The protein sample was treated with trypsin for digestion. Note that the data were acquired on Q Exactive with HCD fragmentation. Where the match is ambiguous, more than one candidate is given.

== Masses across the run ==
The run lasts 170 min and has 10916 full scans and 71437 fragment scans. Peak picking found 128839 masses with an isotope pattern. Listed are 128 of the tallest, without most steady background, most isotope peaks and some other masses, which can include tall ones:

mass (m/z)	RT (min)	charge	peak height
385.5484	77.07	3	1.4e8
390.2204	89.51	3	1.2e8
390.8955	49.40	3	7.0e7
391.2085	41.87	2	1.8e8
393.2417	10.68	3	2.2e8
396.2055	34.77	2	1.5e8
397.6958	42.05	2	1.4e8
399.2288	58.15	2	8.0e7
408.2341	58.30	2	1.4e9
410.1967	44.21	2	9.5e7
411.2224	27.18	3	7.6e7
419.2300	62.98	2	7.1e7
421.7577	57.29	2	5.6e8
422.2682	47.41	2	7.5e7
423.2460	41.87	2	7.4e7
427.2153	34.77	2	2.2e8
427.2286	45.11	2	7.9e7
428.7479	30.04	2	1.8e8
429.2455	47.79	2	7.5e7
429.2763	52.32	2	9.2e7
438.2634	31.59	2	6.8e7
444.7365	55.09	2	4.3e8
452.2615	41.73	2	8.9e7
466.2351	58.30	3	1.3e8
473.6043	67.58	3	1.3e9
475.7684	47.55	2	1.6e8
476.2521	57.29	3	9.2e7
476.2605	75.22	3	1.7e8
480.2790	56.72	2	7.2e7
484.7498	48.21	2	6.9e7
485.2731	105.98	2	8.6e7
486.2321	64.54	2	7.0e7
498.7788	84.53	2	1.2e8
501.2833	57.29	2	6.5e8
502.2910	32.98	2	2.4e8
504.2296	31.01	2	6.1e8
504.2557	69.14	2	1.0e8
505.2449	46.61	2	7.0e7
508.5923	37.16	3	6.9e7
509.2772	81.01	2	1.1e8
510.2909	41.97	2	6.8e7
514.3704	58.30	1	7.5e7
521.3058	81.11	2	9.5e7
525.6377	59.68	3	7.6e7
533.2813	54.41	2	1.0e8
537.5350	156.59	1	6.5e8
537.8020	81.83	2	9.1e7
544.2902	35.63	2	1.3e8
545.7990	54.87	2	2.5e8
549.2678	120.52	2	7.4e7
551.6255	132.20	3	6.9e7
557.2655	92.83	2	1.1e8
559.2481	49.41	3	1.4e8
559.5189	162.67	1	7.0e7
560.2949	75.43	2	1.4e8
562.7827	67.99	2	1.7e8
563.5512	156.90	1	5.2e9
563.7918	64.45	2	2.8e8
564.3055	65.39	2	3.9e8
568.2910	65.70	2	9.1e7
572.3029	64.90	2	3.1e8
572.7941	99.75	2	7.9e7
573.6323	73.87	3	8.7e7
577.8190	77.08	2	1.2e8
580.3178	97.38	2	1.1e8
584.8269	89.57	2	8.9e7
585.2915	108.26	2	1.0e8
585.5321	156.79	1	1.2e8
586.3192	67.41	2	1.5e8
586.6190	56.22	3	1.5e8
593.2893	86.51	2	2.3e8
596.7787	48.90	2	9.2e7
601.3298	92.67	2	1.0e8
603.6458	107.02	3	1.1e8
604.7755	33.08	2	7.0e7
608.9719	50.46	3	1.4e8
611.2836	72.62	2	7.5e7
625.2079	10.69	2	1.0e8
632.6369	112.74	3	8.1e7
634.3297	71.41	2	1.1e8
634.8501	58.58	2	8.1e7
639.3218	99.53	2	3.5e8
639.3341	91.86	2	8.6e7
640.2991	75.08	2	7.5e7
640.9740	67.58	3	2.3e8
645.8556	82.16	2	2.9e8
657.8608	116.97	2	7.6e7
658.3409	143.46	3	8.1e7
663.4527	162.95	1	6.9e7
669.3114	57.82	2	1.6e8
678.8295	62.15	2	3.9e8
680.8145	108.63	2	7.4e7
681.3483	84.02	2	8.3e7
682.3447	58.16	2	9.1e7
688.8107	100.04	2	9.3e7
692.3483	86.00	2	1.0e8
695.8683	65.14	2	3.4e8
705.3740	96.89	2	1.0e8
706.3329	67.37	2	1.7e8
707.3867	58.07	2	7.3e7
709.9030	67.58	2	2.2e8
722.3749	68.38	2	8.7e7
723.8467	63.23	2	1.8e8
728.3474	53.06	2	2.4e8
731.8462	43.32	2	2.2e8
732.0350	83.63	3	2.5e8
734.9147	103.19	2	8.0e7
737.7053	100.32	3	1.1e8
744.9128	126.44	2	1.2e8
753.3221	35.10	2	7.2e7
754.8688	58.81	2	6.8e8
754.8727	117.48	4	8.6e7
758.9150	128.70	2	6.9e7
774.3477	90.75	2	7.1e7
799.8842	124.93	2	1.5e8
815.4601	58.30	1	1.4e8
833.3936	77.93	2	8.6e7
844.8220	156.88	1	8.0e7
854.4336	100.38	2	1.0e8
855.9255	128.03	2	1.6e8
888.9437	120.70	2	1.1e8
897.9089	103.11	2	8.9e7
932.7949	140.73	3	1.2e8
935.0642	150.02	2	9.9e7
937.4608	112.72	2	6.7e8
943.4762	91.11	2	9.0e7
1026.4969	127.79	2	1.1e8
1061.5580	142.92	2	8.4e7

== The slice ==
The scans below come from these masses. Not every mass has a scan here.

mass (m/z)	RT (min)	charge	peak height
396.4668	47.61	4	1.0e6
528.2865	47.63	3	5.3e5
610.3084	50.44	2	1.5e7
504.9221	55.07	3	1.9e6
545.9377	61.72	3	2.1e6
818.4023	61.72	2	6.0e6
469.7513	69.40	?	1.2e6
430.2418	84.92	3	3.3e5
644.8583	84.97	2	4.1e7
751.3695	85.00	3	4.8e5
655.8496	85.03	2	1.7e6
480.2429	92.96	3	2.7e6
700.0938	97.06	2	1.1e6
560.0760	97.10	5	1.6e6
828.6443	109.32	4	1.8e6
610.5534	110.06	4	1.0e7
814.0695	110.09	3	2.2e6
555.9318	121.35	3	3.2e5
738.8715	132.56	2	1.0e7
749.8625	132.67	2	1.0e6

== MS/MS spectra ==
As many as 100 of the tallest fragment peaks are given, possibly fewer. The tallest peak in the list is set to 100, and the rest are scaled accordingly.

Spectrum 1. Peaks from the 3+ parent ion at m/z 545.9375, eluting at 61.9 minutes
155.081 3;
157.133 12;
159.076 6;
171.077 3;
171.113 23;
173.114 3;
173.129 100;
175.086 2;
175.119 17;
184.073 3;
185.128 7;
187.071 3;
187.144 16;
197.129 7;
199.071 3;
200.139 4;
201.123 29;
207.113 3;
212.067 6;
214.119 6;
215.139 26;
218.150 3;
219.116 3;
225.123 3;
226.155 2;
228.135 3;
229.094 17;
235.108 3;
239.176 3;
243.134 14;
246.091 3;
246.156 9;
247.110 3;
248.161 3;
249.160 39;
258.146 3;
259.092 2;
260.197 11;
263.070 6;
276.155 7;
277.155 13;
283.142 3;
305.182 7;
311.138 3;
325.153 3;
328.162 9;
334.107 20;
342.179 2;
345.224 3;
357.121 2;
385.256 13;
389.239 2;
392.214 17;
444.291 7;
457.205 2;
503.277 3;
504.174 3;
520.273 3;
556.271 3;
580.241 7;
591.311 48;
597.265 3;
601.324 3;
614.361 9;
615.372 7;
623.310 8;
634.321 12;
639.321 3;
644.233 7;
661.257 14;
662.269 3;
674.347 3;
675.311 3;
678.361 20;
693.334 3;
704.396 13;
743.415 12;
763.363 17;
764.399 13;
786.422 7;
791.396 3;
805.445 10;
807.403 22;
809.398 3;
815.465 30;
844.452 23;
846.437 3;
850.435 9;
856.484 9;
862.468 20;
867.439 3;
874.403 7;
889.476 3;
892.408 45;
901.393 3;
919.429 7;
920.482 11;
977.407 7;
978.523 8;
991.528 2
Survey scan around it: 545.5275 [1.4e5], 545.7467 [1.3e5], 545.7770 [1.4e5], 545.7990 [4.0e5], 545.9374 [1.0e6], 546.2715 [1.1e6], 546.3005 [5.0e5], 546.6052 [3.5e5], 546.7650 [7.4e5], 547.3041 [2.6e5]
Annotation: y2 +TK 248.161, y3 +G 305.182, y4 +S 392.214, y5 +Q 520.273, y6 +A 591.311, y7 +I 704.396, y8 +T 805.445, y9 +G 862.468, b2 +AD 187.071, b3 +M[Oxidation] 334.107, b6 +VNN 661.257, y9-H2O 844.452, b6-CH4SO 597.265, b6-NH3 644.233, a2 159.076
Best hit: ADM[Oxidation]VNNLGTIAQSGTK [99%]

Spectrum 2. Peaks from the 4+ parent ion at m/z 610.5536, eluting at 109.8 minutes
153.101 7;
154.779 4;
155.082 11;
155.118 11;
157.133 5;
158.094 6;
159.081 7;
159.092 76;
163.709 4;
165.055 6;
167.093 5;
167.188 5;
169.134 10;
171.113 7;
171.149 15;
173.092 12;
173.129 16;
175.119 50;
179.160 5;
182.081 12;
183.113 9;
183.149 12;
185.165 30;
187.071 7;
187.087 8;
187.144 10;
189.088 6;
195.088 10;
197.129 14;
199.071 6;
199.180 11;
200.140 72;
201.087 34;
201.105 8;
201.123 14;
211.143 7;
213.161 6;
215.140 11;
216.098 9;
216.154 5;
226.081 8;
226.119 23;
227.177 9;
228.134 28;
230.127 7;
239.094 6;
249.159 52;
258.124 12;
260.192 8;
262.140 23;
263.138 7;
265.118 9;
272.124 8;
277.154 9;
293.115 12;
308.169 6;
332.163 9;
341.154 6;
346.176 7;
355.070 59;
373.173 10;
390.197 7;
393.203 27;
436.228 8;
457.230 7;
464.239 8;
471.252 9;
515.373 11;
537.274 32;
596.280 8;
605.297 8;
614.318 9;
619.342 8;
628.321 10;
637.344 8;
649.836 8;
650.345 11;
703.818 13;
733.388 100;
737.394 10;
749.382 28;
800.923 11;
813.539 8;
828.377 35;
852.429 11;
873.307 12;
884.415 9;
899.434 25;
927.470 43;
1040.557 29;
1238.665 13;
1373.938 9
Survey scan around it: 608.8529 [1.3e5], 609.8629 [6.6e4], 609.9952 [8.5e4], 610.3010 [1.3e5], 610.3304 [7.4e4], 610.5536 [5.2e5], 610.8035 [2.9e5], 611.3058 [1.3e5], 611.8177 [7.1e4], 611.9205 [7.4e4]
Annotation: y2 +DK 262.140, y3 +Q 390.197, y4 +F 537.274, y6 +PV 733.388, y8 +GH 927.470, y8++ 464.239, y9 +L 1040.557, y13++ 749.382, b3 +AGP 226.119, b9 828.377, y3-NH3 373.173, y3-NH3++ 187.087, y7-H2O 852.429, int AEA 272.124, Imm-W 159.092
Best hit: AGPMNKGDGIAEAWLGHPVFQDK via the M+1 peak [90%]

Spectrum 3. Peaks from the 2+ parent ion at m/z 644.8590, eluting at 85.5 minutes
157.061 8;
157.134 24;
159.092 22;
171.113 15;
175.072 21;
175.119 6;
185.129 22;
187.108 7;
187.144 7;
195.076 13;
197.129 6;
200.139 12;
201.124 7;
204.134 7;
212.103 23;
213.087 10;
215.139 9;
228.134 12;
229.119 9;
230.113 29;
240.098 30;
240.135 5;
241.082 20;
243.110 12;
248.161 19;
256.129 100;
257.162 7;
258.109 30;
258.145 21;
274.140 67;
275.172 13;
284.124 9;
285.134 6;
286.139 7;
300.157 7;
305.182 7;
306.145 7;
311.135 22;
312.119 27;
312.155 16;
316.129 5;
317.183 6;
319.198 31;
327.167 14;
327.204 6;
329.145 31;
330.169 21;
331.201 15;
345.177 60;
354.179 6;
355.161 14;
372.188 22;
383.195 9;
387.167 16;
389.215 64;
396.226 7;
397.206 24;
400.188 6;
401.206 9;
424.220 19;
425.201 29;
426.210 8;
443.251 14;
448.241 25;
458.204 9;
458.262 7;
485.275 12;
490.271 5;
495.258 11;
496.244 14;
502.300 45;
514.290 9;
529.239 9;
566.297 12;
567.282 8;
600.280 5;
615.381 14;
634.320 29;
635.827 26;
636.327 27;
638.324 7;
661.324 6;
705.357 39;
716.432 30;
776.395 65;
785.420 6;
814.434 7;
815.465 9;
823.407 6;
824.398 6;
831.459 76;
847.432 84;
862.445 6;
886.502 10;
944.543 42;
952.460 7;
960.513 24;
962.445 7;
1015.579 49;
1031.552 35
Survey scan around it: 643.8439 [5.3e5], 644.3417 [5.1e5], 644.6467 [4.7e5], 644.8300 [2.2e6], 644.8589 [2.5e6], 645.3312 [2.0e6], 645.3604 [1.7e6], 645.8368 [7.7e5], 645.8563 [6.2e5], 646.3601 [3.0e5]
Annotation: y2 +QK 275.172, y3 +N 389.215, y4 +I 502.300, y5 +I 615.381, y6 +T 716.432, y7 +D 831.459, y8 +I 944.543, y9 +A 1015.579, b2 +SS 175.072, b3 +V 274.140, b4 +A 345.177, b5 +I 458.262, y2-H2O 257.162, y2-NH3 258.145, y3-NH3 372.188, y4-NH3 485.275, y7-NH3 814.434, b2-H2O 157.061, b3-H2O 256.129, b4-H2O 327.167, a4 317.183, int AID 300.157, int IDT-H2O 312.155, int IDT 330.169, int AIDT 401.206, int IDTI 443.251
Best hit: SSVAIDTIINQK [99%]

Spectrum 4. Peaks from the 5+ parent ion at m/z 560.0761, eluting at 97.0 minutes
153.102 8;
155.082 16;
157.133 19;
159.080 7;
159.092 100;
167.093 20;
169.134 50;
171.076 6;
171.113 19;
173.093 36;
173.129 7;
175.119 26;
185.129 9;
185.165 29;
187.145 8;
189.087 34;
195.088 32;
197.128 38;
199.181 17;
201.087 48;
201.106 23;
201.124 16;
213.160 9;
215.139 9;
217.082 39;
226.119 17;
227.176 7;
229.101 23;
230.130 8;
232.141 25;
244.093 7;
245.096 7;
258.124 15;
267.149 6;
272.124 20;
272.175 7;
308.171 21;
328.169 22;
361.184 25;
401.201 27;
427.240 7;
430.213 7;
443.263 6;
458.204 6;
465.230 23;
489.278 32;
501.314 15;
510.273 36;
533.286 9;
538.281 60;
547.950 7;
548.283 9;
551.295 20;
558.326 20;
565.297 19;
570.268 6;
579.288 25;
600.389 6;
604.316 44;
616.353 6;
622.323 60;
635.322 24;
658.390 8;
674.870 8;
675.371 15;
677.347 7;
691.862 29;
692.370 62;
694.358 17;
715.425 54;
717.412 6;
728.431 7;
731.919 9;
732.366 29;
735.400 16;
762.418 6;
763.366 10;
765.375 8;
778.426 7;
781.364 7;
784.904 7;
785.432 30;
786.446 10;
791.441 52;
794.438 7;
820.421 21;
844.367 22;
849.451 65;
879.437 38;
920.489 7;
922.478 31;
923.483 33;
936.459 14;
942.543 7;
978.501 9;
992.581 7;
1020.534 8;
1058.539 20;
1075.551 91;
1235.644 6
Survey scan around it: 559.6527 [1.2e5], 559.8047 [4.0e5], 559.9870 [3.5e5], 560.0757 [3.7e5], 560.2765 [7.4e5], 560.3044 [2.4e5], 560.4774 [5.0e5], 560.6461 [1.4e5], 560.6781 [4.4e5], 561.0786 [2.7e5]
Annotation: y1 +R 175.119, y2 +G 232.141, y3 +E 361.184, y4 +K 489.278, y6 +QD 732.366, y7 +F 879.437, y8 +V 978.501, y9 +P 1075.551, y9++ 538.281, y11++ +GH 635.322, y12++ +L 691.862, y13++ +W 784.904, y14++ +A 820.421, b3 +AGP 226.119, b9 844.367, y9-NH3 1058.539, b6-CH4SO 551.295, b12-H2O++ 570.268, int AEA 272.124, int LGH 308.171, int AEAW 458.204, Imm-W 159.092
Best hit: AGPM[Oxidation]NKGDGIAEAWLGHPVFQDKEGR [99%]

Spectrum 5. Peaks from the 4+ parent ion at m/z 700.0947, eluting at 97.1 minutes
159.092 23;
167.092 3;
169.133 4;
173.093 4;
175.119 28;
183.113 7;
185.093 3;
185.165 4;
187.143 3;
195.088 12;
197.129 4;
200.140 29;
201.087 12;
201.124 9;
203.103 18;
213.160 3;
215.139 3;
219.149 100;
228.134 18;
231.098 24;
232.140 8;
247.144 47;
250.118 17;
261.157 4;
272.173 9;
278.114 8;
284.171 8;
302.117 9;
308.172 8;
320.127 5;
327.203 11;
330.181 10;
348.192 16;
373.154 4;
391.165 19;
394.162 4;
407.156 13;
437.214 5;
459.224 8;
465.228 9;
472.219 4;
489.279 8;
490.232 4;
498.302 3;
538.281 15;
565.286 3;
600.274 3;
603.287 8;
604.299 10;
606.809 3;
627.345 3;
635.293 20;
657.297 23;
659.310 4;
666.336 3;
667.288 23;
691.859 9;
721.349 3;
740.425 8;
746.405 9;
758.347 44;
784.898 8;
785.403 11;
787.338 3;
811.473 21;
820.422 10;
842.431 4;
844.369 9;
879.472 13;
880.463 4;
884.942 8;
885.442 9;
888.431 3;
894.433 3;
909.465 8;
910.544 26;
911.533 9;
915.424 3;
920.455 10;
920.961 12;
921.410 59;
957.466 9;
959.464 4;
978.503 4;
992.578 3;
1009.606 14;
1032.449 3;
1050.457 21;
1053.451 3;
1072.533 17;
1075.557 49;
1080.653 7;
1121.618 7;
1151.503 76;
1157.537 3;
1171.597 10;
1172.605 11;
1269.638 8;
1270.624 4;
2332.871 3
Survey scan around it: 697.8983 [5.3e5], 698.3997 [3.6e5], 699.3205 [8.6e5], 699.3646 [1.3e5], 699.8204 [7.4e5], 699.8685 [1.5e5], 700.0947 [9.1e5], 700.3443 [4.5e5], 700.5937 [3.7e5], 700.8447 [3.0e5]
Annotation: y1 +R 175.119, y2 +G 232.140, y4 +KE 489.279, y5 +D 604.299, y8 +VFQ 978.503, y9 +P 1075.557, y9++ 538.281, y10++ +H 606.809, y11 +G 1269.638, y12++ +L 691.859, y13++ +W 784.898, y14++ +A 820.422, y15++ +E 884.942, y16++ +A 920.455, b4 373.154, b8 787.338, b9 +G 844.369, b12 +IAE 1157.537, b19++ 959.464, Imm-W 159.092, y13++ isotope 785.403, y15++ isotope 885.442, y16++ isotope 920.961
Best hit: AGPM[Oxidation]NKGDGIAEAWLGHPVFQDKEGR via the M+1 peak [99%]

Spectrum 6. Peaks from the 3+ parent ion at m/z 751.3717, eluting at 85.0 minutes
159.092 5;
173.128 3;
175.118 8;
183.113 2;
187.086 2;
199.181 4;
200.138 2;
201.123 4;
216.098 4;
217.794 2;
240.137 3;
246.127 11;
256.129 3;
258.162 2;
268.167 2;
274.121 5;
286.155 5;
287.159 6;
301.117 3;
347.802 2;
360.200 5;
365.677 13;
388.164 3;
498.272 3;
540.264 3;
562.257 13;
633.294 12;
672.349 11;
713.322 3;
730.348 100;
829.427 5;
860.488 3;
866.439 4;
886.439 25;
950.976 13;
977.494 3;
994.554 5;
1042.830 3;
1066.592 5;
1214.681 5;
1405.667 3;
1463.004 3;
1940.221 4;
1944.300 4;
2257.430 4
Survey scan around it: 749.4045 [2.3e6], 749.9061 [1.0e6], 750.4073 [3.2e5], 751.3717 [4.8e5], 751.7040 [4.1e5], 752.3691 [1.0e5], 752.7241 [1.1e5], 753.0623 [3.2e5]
Annotation: y1 +R 175.118, y3 +NA 360.200, y5 +N[Deamidated]S 562.257, y6 +A 633.294, y7 +P 730.348, y7++ 365.677, y9 +GV 886.439, b2 +C[Carbamidomethyl]L 274.121, b3 +N 388.164, b9++ 540.264, y7-NH3 713.322, b13-H2O 1405.667, a2 246.127, int SL-CO 173.128, int SL-H2O 183.113, int SL 201.123, int VPA 268.167
Best hit: C[Carbamidomethyl]LNGLKETYSSLGVPAN[Deamidated]SNAR [85%] or C[Carbamidomethyl]LNGLKETYSSLGVPANSN[Deamidated]AR [5%]

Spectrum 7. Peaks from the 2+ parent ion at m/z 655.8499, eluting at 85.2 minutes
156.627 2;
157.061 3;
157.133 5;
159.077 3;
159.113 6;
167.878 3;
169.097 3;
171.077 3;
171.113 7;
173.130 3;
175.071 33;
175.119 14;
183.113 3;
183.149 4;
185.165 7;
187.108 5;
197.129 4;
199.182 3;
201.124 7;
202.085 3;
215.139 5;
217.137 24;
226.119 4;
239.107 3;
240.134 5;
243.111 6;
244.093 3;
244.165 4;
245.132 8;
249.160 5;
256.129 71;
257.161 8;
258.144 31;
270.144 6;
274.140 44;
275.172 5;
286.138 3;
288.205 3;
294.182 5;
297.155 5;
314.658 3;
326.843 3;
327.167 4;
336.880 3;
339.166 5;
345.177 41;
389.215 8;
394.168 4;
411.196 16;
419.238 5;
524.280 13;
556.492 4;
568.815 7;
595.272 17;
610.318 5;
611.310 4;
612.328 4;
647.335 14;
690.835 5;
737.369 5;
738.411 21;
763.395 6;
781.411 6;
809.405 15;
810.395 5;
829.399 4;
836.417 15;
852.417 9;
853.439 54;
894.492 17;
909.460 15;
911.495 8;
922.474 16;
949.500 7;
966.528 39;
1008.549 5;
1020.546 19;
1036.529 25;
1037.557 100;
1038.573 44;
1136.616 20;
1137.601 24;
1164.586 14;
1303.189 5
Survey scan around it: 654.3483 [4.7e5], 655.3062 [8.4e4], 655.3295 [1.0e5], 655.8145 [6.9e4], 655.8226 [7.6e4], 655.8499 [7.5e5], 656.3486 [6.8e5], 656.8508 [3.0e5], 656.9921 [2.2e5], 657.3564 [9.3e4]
Against scan 3, this peptide measures about 21.98 Da heavier. Shared peaks include scan 3's b2, b3, b4, y2 and y3. Shifted by that mass: scan 3's y7 to 853.439, y8 to 966.528, y9 to 1037.557.
Annotation: y2 +QK 275.172, y3 +N 389.215, y7 853.439, y8 +I 966.528, y9 +A 1037.557, y10 +V 1136.616, y10++ 568.815, y11++ +S 612.328, b2 +SS 175.071, b3 +V 274.140, b4 +A 345.177, b6 +ID[Cation:Na] 595.272, b8 +TI 809.405, b9 +I 922.474, b10 +N 1036.529, b11 +Q 1164.586, y2-H2O 257.161, y2-NH3 258.144, y7-NH3 836.417, y8-NH3 949.500, y9-NH3 1020.546, b2-H2O 157.061, b3-H2O 256.129, b4-H2O 327.167, a8 781.411, a9 894.492, prec-NH3++ 647.335, int SV-CO 159.113, int SV-H2O 169.097, int VA 171.113, int SV 187.108, int TI-H2O 197.129, int TI 215.139, int NQ 243.111
Best hit: SSVAIDTIINQK with a sodium ion in place of a proton (+21.982 Da); the site is not settled [90%]

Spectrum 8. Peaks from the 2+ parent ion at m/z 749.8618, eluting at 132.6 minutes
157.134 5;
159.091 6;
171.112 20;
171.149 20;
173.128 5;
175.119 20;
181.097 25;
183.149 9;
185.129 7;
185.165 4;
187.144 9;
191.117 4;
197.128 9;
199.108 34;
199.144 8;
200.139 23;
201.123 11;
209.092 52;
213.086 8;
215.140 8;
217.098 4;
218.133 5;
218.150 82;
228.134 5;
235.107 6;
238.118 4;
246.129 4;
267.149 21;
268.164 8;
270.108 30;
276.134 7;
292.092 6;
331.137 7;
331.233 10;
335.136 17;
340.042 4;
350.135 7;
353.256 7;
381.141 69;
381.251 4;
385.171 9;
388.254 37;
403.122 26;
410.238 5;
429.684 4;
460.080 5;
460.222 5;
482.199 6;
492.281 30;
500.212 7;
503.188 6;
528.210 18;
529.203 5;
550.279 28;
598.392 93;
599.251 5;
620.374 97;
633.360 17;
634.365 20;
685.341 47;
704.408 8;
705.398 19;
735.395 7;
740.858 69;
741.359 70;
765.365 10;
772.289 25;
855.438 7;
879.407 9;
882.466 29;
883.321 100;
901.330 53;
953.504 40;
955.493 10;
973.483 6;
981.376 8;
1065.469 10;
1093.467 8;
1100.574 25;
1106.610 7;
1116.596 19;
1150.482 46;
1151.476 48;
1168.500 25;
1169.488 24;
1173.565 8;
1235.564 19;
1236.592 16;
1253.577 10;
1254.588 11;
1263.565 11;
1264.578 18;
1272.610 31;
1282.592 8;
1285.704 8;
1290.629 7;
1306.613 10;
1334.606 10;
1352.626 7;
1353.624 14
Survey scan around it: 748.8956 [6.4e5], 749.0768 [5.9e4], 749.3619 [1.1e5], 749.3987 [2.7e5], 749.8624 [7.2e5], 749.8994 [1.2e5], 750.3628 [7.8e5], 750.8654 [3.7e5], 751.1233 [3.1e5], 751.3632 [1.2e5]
Annotation: y2 +AK 218.150, y3 +L 331.233, y4 +G 388.254, y6 +PL 598.392, y7 +D[Cation:Na] 735.395, y8 +F 882.466, y9 +A 953.504, y10 +F 1100.574, y12 +GD 1272.610, y13++ +P 685.341, b8 901.330, b11 +PLG 1168.500, b13 +LA 1352.626, y2-H2O 200.139, y2-NH3 201.123, b2-H2O 209.092, b4-H2O 381.141, b5-H2O 528.210, b6-H2O 599.251, b8-H2O 883.321, b10-H2O 1093.467, b11-H2O 1150.482, b12-H2O 1263.565, b13-H2O 1334.606, a2 199.108, prec-H2O++ 740.858, prec-NH3++ 741.359, int LA-CO 157.134, int LG 171.112, int LA 185.129, int PLG 268.164, int PGD 270.108, int PLGL 381.251, int FAFD[Cation:Na] 503.188, b11-H2O isotope 1151.476
Best hit: EPGDFAFDPLGLAK and a sodium ion in place of a proton (+21.982 Da), position not fixed by the fragments [90%]

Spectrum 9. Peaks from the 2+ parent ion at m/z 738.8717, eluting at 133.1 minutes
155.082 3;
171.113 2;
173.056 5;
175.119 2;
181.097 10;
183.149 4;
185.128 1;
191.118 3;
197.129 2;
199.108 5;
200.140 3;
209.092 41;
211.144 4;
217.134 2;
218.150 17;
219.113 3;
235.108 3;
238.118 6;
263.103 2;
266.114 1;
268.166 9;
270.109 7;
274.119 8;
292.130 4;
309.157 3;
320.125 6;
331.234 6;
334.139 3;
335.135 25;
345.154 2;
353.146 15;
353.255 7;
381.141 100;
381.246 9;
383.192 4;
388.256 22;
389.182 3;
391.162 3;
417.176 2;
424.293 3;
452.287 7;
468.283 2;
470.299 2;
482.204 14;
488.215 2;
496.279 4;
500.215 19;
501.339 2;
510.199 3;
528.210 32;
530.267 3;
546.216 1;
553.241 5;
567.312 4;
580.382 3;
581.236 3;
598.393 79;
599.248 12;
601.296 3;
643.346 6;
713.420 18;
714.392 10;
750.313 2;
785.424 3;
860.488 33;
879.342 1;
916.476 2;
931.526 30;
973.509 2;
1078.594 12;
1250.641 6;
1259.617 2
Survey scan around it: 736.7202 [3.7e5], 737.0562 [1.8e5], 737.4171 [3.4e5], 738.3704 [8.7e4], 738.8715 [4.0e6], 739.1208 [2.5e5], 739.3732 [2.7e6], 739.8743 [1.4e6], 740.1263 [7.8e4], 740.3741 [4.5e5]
Against scan 8, this peptide measures about 21.98 Da lighter. The peaks in common include that scan's y2, y3, y4 and y6. Shifted by that mass: scan 8's y7 to 713.420, y8 to 860.488, y9 to 931.526, y10 to 1078.594, y12 to 1250.641.
Annotation: y2 +AK 218.150, y3 +L 331.234, y4 +G 388.256, y5 +L 501.339, y6 +P 598.393, y7 +D 713.420, y8 +F 860.488, y9 +A 931.526, y10 +F 1078.594, y12 +GD 1250.641, b5 546.216, y2-H2O 200.140, b2-H2O 209.092, b3-H2O 266.114, b4-H2O 381.141, b5-H2O 528.210, b6-H2O 599.248, a2 199.108, int PG 155.082, int LG 171.113, int GD 173.056, int PL-CO 183.149, int LA 185.128, int FA-CO 191.118, int PL 211.144, int FA 219.113, int DF-CO 235.108, int DF 263.103, int PLG 268.166, int PGD 270.109, int GDF 320.125, int DFA 334.139, int DPLG 383.192, int GDFA 391.162, int PGDF 417.176, int PLGLA 452.287, int PGDFA 488.215
Best hit: EPGDFAFDPLGLAK [99%]

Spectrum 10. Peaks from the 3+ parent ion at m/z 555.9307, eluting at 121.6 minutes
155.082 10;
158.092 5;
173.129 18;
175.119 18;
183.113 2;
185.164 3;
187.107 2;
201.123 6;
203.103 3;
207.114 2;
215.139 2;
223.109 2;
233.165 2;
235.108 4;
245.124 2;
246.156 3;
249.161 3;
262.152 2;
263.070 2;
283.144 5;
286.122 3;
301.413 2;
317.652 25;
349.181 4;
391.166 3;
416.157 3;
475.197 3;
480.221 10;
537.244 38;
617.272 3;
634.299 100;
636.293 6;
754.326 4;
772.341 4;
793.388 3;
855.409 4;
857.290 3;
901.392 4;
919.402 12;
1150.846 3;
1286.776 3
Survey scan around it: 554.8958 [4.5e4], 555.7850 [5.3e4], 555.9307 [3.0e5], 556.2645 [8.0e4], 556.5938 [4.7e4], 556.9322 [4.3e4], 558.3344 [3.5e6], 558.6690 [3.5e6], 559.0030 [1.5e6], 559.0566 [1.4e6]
Annotation: y1 +R 175.119, y2 +S 262.152, y3 +S 349.181, y4 +M 480.221, y5 +G 537.244, y6 +P 634.299, y6++ 317.652, b2 +M[Oxidation]D 263.070, b3 +K 391.166, b6 +FFS 772.341, b7 +F 919.402, y1-NH3 158.092, y2-NH3 245.124, y6-NH3 617.272, b6-H2O 754.326, b7-CH4SO 855.409, b7-H2O 901.392, int PG 155.082, int FS-CO 207.114, int FS 235.108, int PGM 286.122
Best hit: M[Oxidation]DKFFSFIPGMSSR [99%]

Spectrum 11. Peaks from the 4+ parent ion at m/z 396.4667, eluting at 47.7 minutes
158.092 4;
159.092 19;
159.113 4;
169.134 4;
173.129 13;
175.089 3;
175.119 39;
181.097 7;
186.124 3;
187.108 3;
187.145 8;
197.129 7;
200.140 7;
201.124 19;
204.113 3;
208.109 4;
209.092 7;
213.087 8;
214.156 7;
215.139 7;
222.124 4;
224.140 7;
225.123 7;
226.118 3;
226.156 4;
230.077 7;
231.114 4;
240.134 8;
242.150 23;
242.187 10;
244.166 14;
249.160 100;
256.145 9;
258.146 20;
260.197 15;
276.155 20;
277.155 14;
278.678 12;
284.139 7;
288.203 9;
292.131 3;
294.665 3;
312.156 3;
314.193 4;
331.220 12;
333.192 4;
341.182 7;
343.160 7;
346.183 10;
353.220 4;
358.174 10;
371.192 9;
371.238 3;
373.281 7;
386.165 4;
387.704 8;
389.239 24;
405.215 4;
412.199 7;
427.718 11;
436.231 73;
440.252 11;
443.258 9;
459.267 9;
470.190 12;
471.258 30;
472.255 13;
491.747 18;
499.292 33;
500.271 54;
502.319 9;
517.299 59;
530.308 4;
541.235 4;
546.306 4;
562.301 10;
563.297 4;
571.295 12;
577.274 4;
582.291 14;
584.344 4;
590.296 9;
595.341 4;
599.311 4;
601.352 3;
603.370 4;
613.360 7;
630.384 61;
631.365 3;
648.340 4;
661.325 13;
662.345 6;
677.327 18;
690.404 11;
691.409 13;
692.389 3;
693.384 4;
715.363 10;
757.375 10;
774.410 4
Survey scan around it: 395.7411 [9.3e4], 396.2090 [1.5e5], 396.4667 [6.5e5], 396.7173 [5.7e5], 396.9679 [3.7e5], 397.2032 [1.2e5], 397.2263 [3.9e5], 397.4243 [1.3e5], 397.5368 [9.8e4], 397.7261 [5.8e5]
Annotation: y1 +R 175.119, y2 +R 331.220, y4++ +QE 294.665, y5 +W 774.410, y5++ 387.704, y6++ +P 436.231, b2 +IK 242.187, b4 +ND 471.258, b5 +I 584.344, b9++ 562.301, y1-NH3 158.092, y2-NH3 314.193, y3-NH3++ 222.124, y4-NH3 571.295, y5-NH3 757.375, y6-NH3++ 427.718, y7-NH3++ 491.747, int NDI 343.160, int KND 358.174, int QPW 412.199, Imm-W 159.092
Best hit: IKNDIQPWQERR [99%]

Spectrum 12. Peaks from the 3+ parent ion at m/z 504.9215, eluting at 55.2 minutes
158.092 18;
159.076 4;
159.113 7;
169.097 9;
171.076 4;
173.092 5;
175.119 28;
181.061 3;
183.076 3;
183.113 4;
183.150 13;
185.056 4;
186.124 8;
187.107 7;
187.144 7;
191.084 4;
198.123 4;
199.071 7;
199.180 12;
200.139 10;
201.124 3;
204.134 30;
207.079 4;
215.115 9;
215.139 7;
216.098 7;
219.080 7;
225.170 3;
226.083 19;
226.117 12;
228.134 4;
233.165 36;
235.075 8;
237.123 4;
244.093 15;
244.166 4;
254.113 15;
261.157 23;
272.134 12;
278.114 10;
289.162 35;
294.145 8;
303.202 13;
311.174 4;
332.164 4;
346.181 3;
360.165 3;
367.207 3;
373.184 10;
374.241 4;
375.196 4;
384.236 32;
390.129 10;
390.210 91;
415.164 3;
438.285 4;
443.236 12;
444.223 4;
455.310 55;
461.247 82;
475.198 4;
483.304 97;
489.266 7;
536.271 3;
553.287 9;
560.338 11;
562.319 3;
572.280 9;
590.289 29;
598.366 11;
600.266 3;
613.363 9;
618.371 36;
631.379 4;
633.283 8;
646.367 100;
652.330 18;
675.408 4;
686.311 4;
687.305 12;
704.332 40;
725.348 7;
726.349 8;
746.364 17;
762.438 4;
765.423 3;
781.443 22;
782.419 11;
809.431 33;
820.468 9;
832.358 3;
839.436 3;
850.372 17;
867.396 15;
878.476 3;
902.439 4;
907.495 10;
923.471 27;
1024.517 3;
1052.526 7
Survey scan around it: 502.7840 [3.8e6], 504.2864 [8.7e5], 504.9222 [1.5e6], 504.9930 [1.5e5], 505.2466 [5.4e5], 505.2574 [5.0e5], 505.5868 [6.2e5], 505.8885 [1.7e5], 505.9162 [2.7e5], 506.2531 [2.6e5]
Annotation: y1 +R 175.119, y3 +GG 289.162, y4 +T 390.210, y5 +A 461.247, y6 +E 590.289, y7 +N 704.332, y8 +Y 867.396, b3 +RIN 384.236, b4 +V 483.304, b5 +Y 646.367, b6 +Y 809.431, b7 +N 923.471, b8 +E 1052.526, y1-NH3 158.092, y2-NH3 215.115, y3-NH3 272.134, y4-NH3 373.184, y5-H2O 443.236, y5-NH3 444.223, y6-H2O 572.280, y7-NH3 687.305, y8-NH3 850.372, b3-NH3 367.207, a4 455.310, a5 618.371, a8 1024.517, int TG 159.076, int AT 173.092, int IN-CO 200.139, int TGG 216.098, int NE-H2O 226.083, int IN 228.134, int NE 244.093, int YN 278.114
Best hit: RINVYYNEATGGR [99%]

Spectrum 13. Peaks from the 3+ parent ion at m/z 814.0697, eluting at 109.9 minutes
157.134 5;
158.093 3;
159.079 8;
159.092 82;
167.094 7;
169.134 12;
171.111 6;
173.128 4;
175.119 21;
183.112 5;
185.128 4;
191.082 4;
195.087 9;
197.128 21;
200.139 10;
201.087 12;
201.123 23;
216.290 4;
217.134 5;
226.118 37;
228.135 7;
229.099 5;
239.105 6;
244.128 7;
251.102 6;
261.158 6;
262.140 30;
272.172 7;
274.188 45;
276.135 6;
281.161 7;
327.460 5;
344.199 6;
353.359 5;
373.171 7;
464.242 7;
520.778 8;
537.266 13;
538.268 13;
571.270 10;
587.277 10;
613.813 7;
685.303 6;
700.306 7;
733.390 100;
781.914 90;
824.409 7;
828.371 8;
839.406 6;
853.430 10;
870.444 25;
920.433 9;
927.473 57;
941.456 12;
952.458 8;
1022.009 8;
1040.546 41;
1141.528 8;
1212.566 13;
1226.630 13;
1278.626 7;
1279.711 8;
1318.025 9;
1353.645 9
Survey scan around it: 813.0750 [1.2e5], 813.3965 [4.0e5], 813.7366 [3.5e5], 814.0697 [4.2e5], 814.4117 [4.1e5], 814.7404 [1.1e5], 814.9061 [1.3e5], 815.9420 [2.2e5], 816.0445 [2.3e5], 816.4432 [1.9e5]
Annotation: y2 +DK 262.140, y4 +FQ 537.266, y6 +PV 733.390, y7 +H 870.444, y8 +G 927.473, y8++ 464.242, y9 +L 1040.546, y9++ 520.778, y10 +W 1226.630, y10++ 613.813, b3 +AGP 226.118, b9 828.371, b10 +I 941.456, b12 +AE 1141.528, b12++ 571.270, b13 +A 1212.566, y2-H2O 244.128, y3-NH3 373.171, y7-NH3 853.430, int IA-CO 157.134, int GH-CO 167.094, int PV-CO 169.134, int GI 171.111, int IA 185.128, int GH 195.087, int PV 197.128, int AE 201.087, int PM 229.099, int FQ 276.135, int PVF 344.199, Imm-W 159.092, y4 isotope 538.268
Best hit: AGPMNKGDGIAEAWLGHPVFQDK via the M+2 peak [99%]

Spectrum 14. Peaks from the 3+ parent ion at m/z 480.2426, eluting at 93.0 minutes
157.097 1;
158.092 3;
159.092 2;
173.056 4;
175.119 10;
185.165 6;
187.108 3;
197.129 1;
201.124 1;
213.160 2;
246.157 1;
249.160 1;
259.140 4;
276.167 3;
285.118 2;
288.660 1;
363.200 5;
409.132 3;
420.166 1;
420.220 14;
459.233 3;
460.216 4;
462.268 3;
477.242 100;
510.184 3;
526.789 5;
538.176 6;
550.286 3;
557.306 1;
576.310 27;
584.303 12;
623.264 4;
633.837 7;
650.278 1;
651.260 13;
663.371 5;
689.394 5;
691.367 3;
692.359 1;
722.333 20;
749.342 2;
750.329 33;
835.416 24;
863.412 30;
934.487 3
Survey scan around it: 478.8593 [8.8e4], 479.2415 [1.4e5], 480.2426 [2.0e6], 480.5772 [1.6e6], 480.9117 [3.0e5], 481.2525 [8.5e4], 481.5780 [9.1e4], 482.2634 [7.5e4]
Annotation: y1 +R 175.119, y2 +T 276.167, y3 +S 363.200, y4 +G 420.220, y5 +G 477.242, y6 +V 576.310, y6++ 288.660, y7 +L 689.394, y10++ +E[Cation:Na]VI 526.789, y11++ +D 584.303, y12++ +V 633.837, b2 +GD 173.056, b5 +VDE[Cation:Na] 538.176, b7 +VI 750.329, b8 +L 863.412, y1-NH3 158.092, y2-NH3 259.140, y5-H2O 459.233, y5-NH3 460.216, a5 510.184, a7 722.333, a8 835.416, int VG 157.097, int VI-CO 185.165, int VI 213.160
Best hit: GDVDEVILVGGSTR and a sodium ion in place of a proton (+21.982 Da), position not fixed by the fragments [90%]

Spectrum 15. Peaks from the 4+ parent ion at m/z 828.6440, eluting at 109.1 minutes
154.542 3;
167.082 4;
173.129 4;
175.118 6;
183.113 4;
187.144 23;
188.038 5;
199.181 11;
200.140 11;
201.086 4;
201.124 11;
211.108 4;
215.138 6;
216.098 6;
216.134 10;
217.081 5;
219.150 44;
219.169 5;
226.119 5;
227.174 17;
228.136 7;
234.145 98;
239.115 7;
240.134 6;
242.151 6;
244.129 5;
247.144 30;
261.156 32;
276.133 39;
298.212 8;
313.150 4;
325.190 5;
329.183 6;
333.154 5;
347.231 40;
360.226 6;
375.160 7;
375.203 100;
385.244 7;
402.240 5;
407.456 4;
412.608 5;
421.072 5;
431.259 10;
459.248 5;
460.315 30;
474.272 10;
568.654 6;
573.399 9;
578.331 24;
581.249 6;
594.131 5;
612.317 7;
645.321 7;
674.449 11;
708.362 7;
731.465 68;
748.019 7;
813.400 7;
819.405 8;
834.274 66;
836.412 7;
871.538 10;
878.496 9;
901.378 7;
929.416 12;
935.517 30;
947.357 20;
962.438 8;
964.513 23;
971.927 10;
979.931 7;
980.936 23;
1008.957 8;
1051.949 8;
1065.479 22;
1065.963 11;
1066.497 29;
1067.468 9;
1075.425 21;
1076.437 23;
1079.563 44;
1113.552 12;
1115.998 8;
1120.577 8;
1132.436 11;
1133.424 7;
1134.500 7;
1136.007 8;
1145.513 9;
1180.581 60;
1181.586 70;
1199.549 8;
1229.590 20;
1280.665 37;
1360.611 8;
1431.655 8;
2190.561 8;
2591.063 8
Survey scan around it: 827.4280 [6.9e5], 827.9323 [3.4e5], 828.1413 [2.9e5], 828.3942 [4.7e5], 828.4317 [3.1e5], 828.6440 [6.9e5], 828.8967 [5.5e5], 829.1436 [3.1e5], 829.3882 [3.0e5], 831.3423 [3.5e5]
Annotation: y2 +SK 234.145, y3 +I 347.231, y4 +L 460.315, y5 +L 573.399, y6 +T 674.449, y7 +G 731.465, y8 +M[Oxidation] 878.496, y9 +G 935.517, y11 +GS 1079.563, b2 +EA 201.086, b20++ 1065.963, y2-H2O 216.134, y18-NH3++ 836.412, int GGT 216.098, int LGG 228.136, int QGF 333.154, int FQV 375.203, int GTLL 385.244
Best hit: EAENC[Carbamidomethyl]DALQGFQVC[Carbamidomethyl]HSLGGGTGSGM[Oxidation]GTLLISK via the M+1 peak [80%] or EAEN[Deamidated]C[Carbamidomethyl]DALQGFQVC[Carbamidomethyl]HSLGGGTGSGM[Oxidation]GTLLISK [5%]

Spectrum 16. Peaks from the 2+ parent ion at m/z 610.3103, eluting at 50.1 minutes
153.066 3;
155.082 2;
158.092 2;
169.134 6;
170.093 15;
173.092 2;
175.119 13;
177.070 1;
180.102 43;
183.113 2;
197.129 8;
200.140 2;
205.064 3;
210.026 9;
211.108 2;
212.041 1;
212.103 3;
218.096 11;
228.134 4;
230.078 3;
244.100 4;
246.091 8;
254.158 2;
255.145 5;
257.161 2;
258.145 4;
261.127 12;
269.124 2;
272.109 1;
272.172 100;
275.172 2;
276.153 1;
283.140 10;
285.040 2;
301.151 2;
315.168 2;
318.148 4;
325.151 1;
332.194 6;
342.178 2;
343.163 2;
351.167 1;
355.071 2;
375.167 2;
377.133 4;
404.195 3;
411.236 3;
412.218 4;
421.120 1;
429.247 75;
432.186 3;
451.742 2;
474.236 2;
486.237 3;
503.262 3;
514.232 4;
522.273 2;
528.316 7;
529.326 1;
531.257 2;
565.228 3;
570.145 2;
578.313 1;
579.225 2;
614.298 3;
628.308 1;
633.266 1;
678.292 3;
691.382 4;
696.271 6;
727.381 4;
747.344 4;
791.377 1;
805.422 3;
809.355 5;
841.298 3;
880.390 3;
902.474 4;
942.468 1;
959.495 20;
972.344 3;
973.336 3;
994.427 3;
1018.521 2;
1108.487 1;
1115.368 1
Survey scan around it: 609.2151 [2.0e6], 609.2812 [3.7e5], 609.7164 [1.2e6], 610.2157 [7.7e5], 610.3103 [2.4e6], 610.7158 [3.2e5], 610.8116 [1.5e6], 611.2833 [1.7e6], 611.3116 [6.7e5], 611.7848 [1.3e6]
Annotation: y2 +QK 275.172, y3 +G 332.194, y4 +P 429.247, y5 +V 528.316, y6 +Y 691.382, y7 +N 805.422, y8 +P 902.474, y8++ 451.742, y9 +G 959.495, b2 +IM[Oxidation] 261.127, b3 +G 318.148, b7 791.377, y2-H2O 257.161, y2-NH3 258.145, y3-NH3 315.168, y4-H2O 411.236, y4-NH3 412.218, y9-NH3 942.468, b2-CH4SO 197.129, b6-CH4SO 628.308, b7-CH4SO 727.381, prec-CH4SO++ 578.313, int GPN 269.124, int PGQ 283.140, int PNY 375.167, int GPNY 432.186, int PNYV 474.236
Best hit: IM[Oxidation]GPNYVPGQK [99%]

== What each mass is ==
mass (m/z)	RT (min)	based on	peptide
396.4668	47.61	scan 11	IKNDIQPWQERR
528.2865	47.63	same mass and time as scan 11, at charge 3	IKNDIQPWQERR
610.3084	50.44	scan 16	IM[Oxidation]GPNYVPGQK
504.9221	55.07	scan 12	RINVYYNEATGGR
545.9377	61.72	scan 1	ADM[Oxidation]VNNLGTIAQSGTK
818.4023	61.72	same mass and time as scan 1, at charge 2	ADM[Oxidation]VNNLGTIAQSGTK
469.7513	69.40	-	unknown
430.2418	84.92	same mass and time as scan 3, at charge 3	SSVAIDTIINQK
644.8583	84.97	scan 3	SSVAIDTIINQK
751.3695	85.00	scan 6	C[Carbamidomethyl]LNGLKETYSSLGVPAN[Deamidated]SNAR (site uncertain)
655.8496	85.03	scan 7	SSVAIDTIINQK with a sodium ion in place of a proton (+21.982 Da); the site is not settled
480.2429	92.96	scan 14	GDVDEVILVGGSTR with a sodium ion in place of a proton (+21.982 Da) (unlocalised)
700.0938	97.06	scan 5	AGPM[Oxidation]NKGDGIAEAWLGHPVFQDKEGR via the M+1 peak
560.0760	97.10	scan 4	AGPM[Oxidation]NKGDGIAEAWLGHPVFQDKEGR
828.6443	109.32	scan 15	EAENC[Carbamidomethyl]DALQGFQVC[Carbamidomethyl]HSLGGGTGSGM[Oxidation]GTLLISK via the M+1 peak (uncertain)
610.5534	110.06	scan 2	AGPMNKGDGIAEAWLGHPVFQDK via the M+1 peak
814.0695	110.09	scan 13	AGPMNKGDGIAEAWLGHPVFQDK via the M+2 peak
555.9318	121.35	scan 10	M[Oxidation]DKFFSFIPGMSSR
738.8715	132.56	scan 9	EPGDFAFDPLGLAK
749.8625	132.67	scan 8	EPGDFAFDPLGLAK + a sodium ion in place of a proton (+21.982 Da) (site open)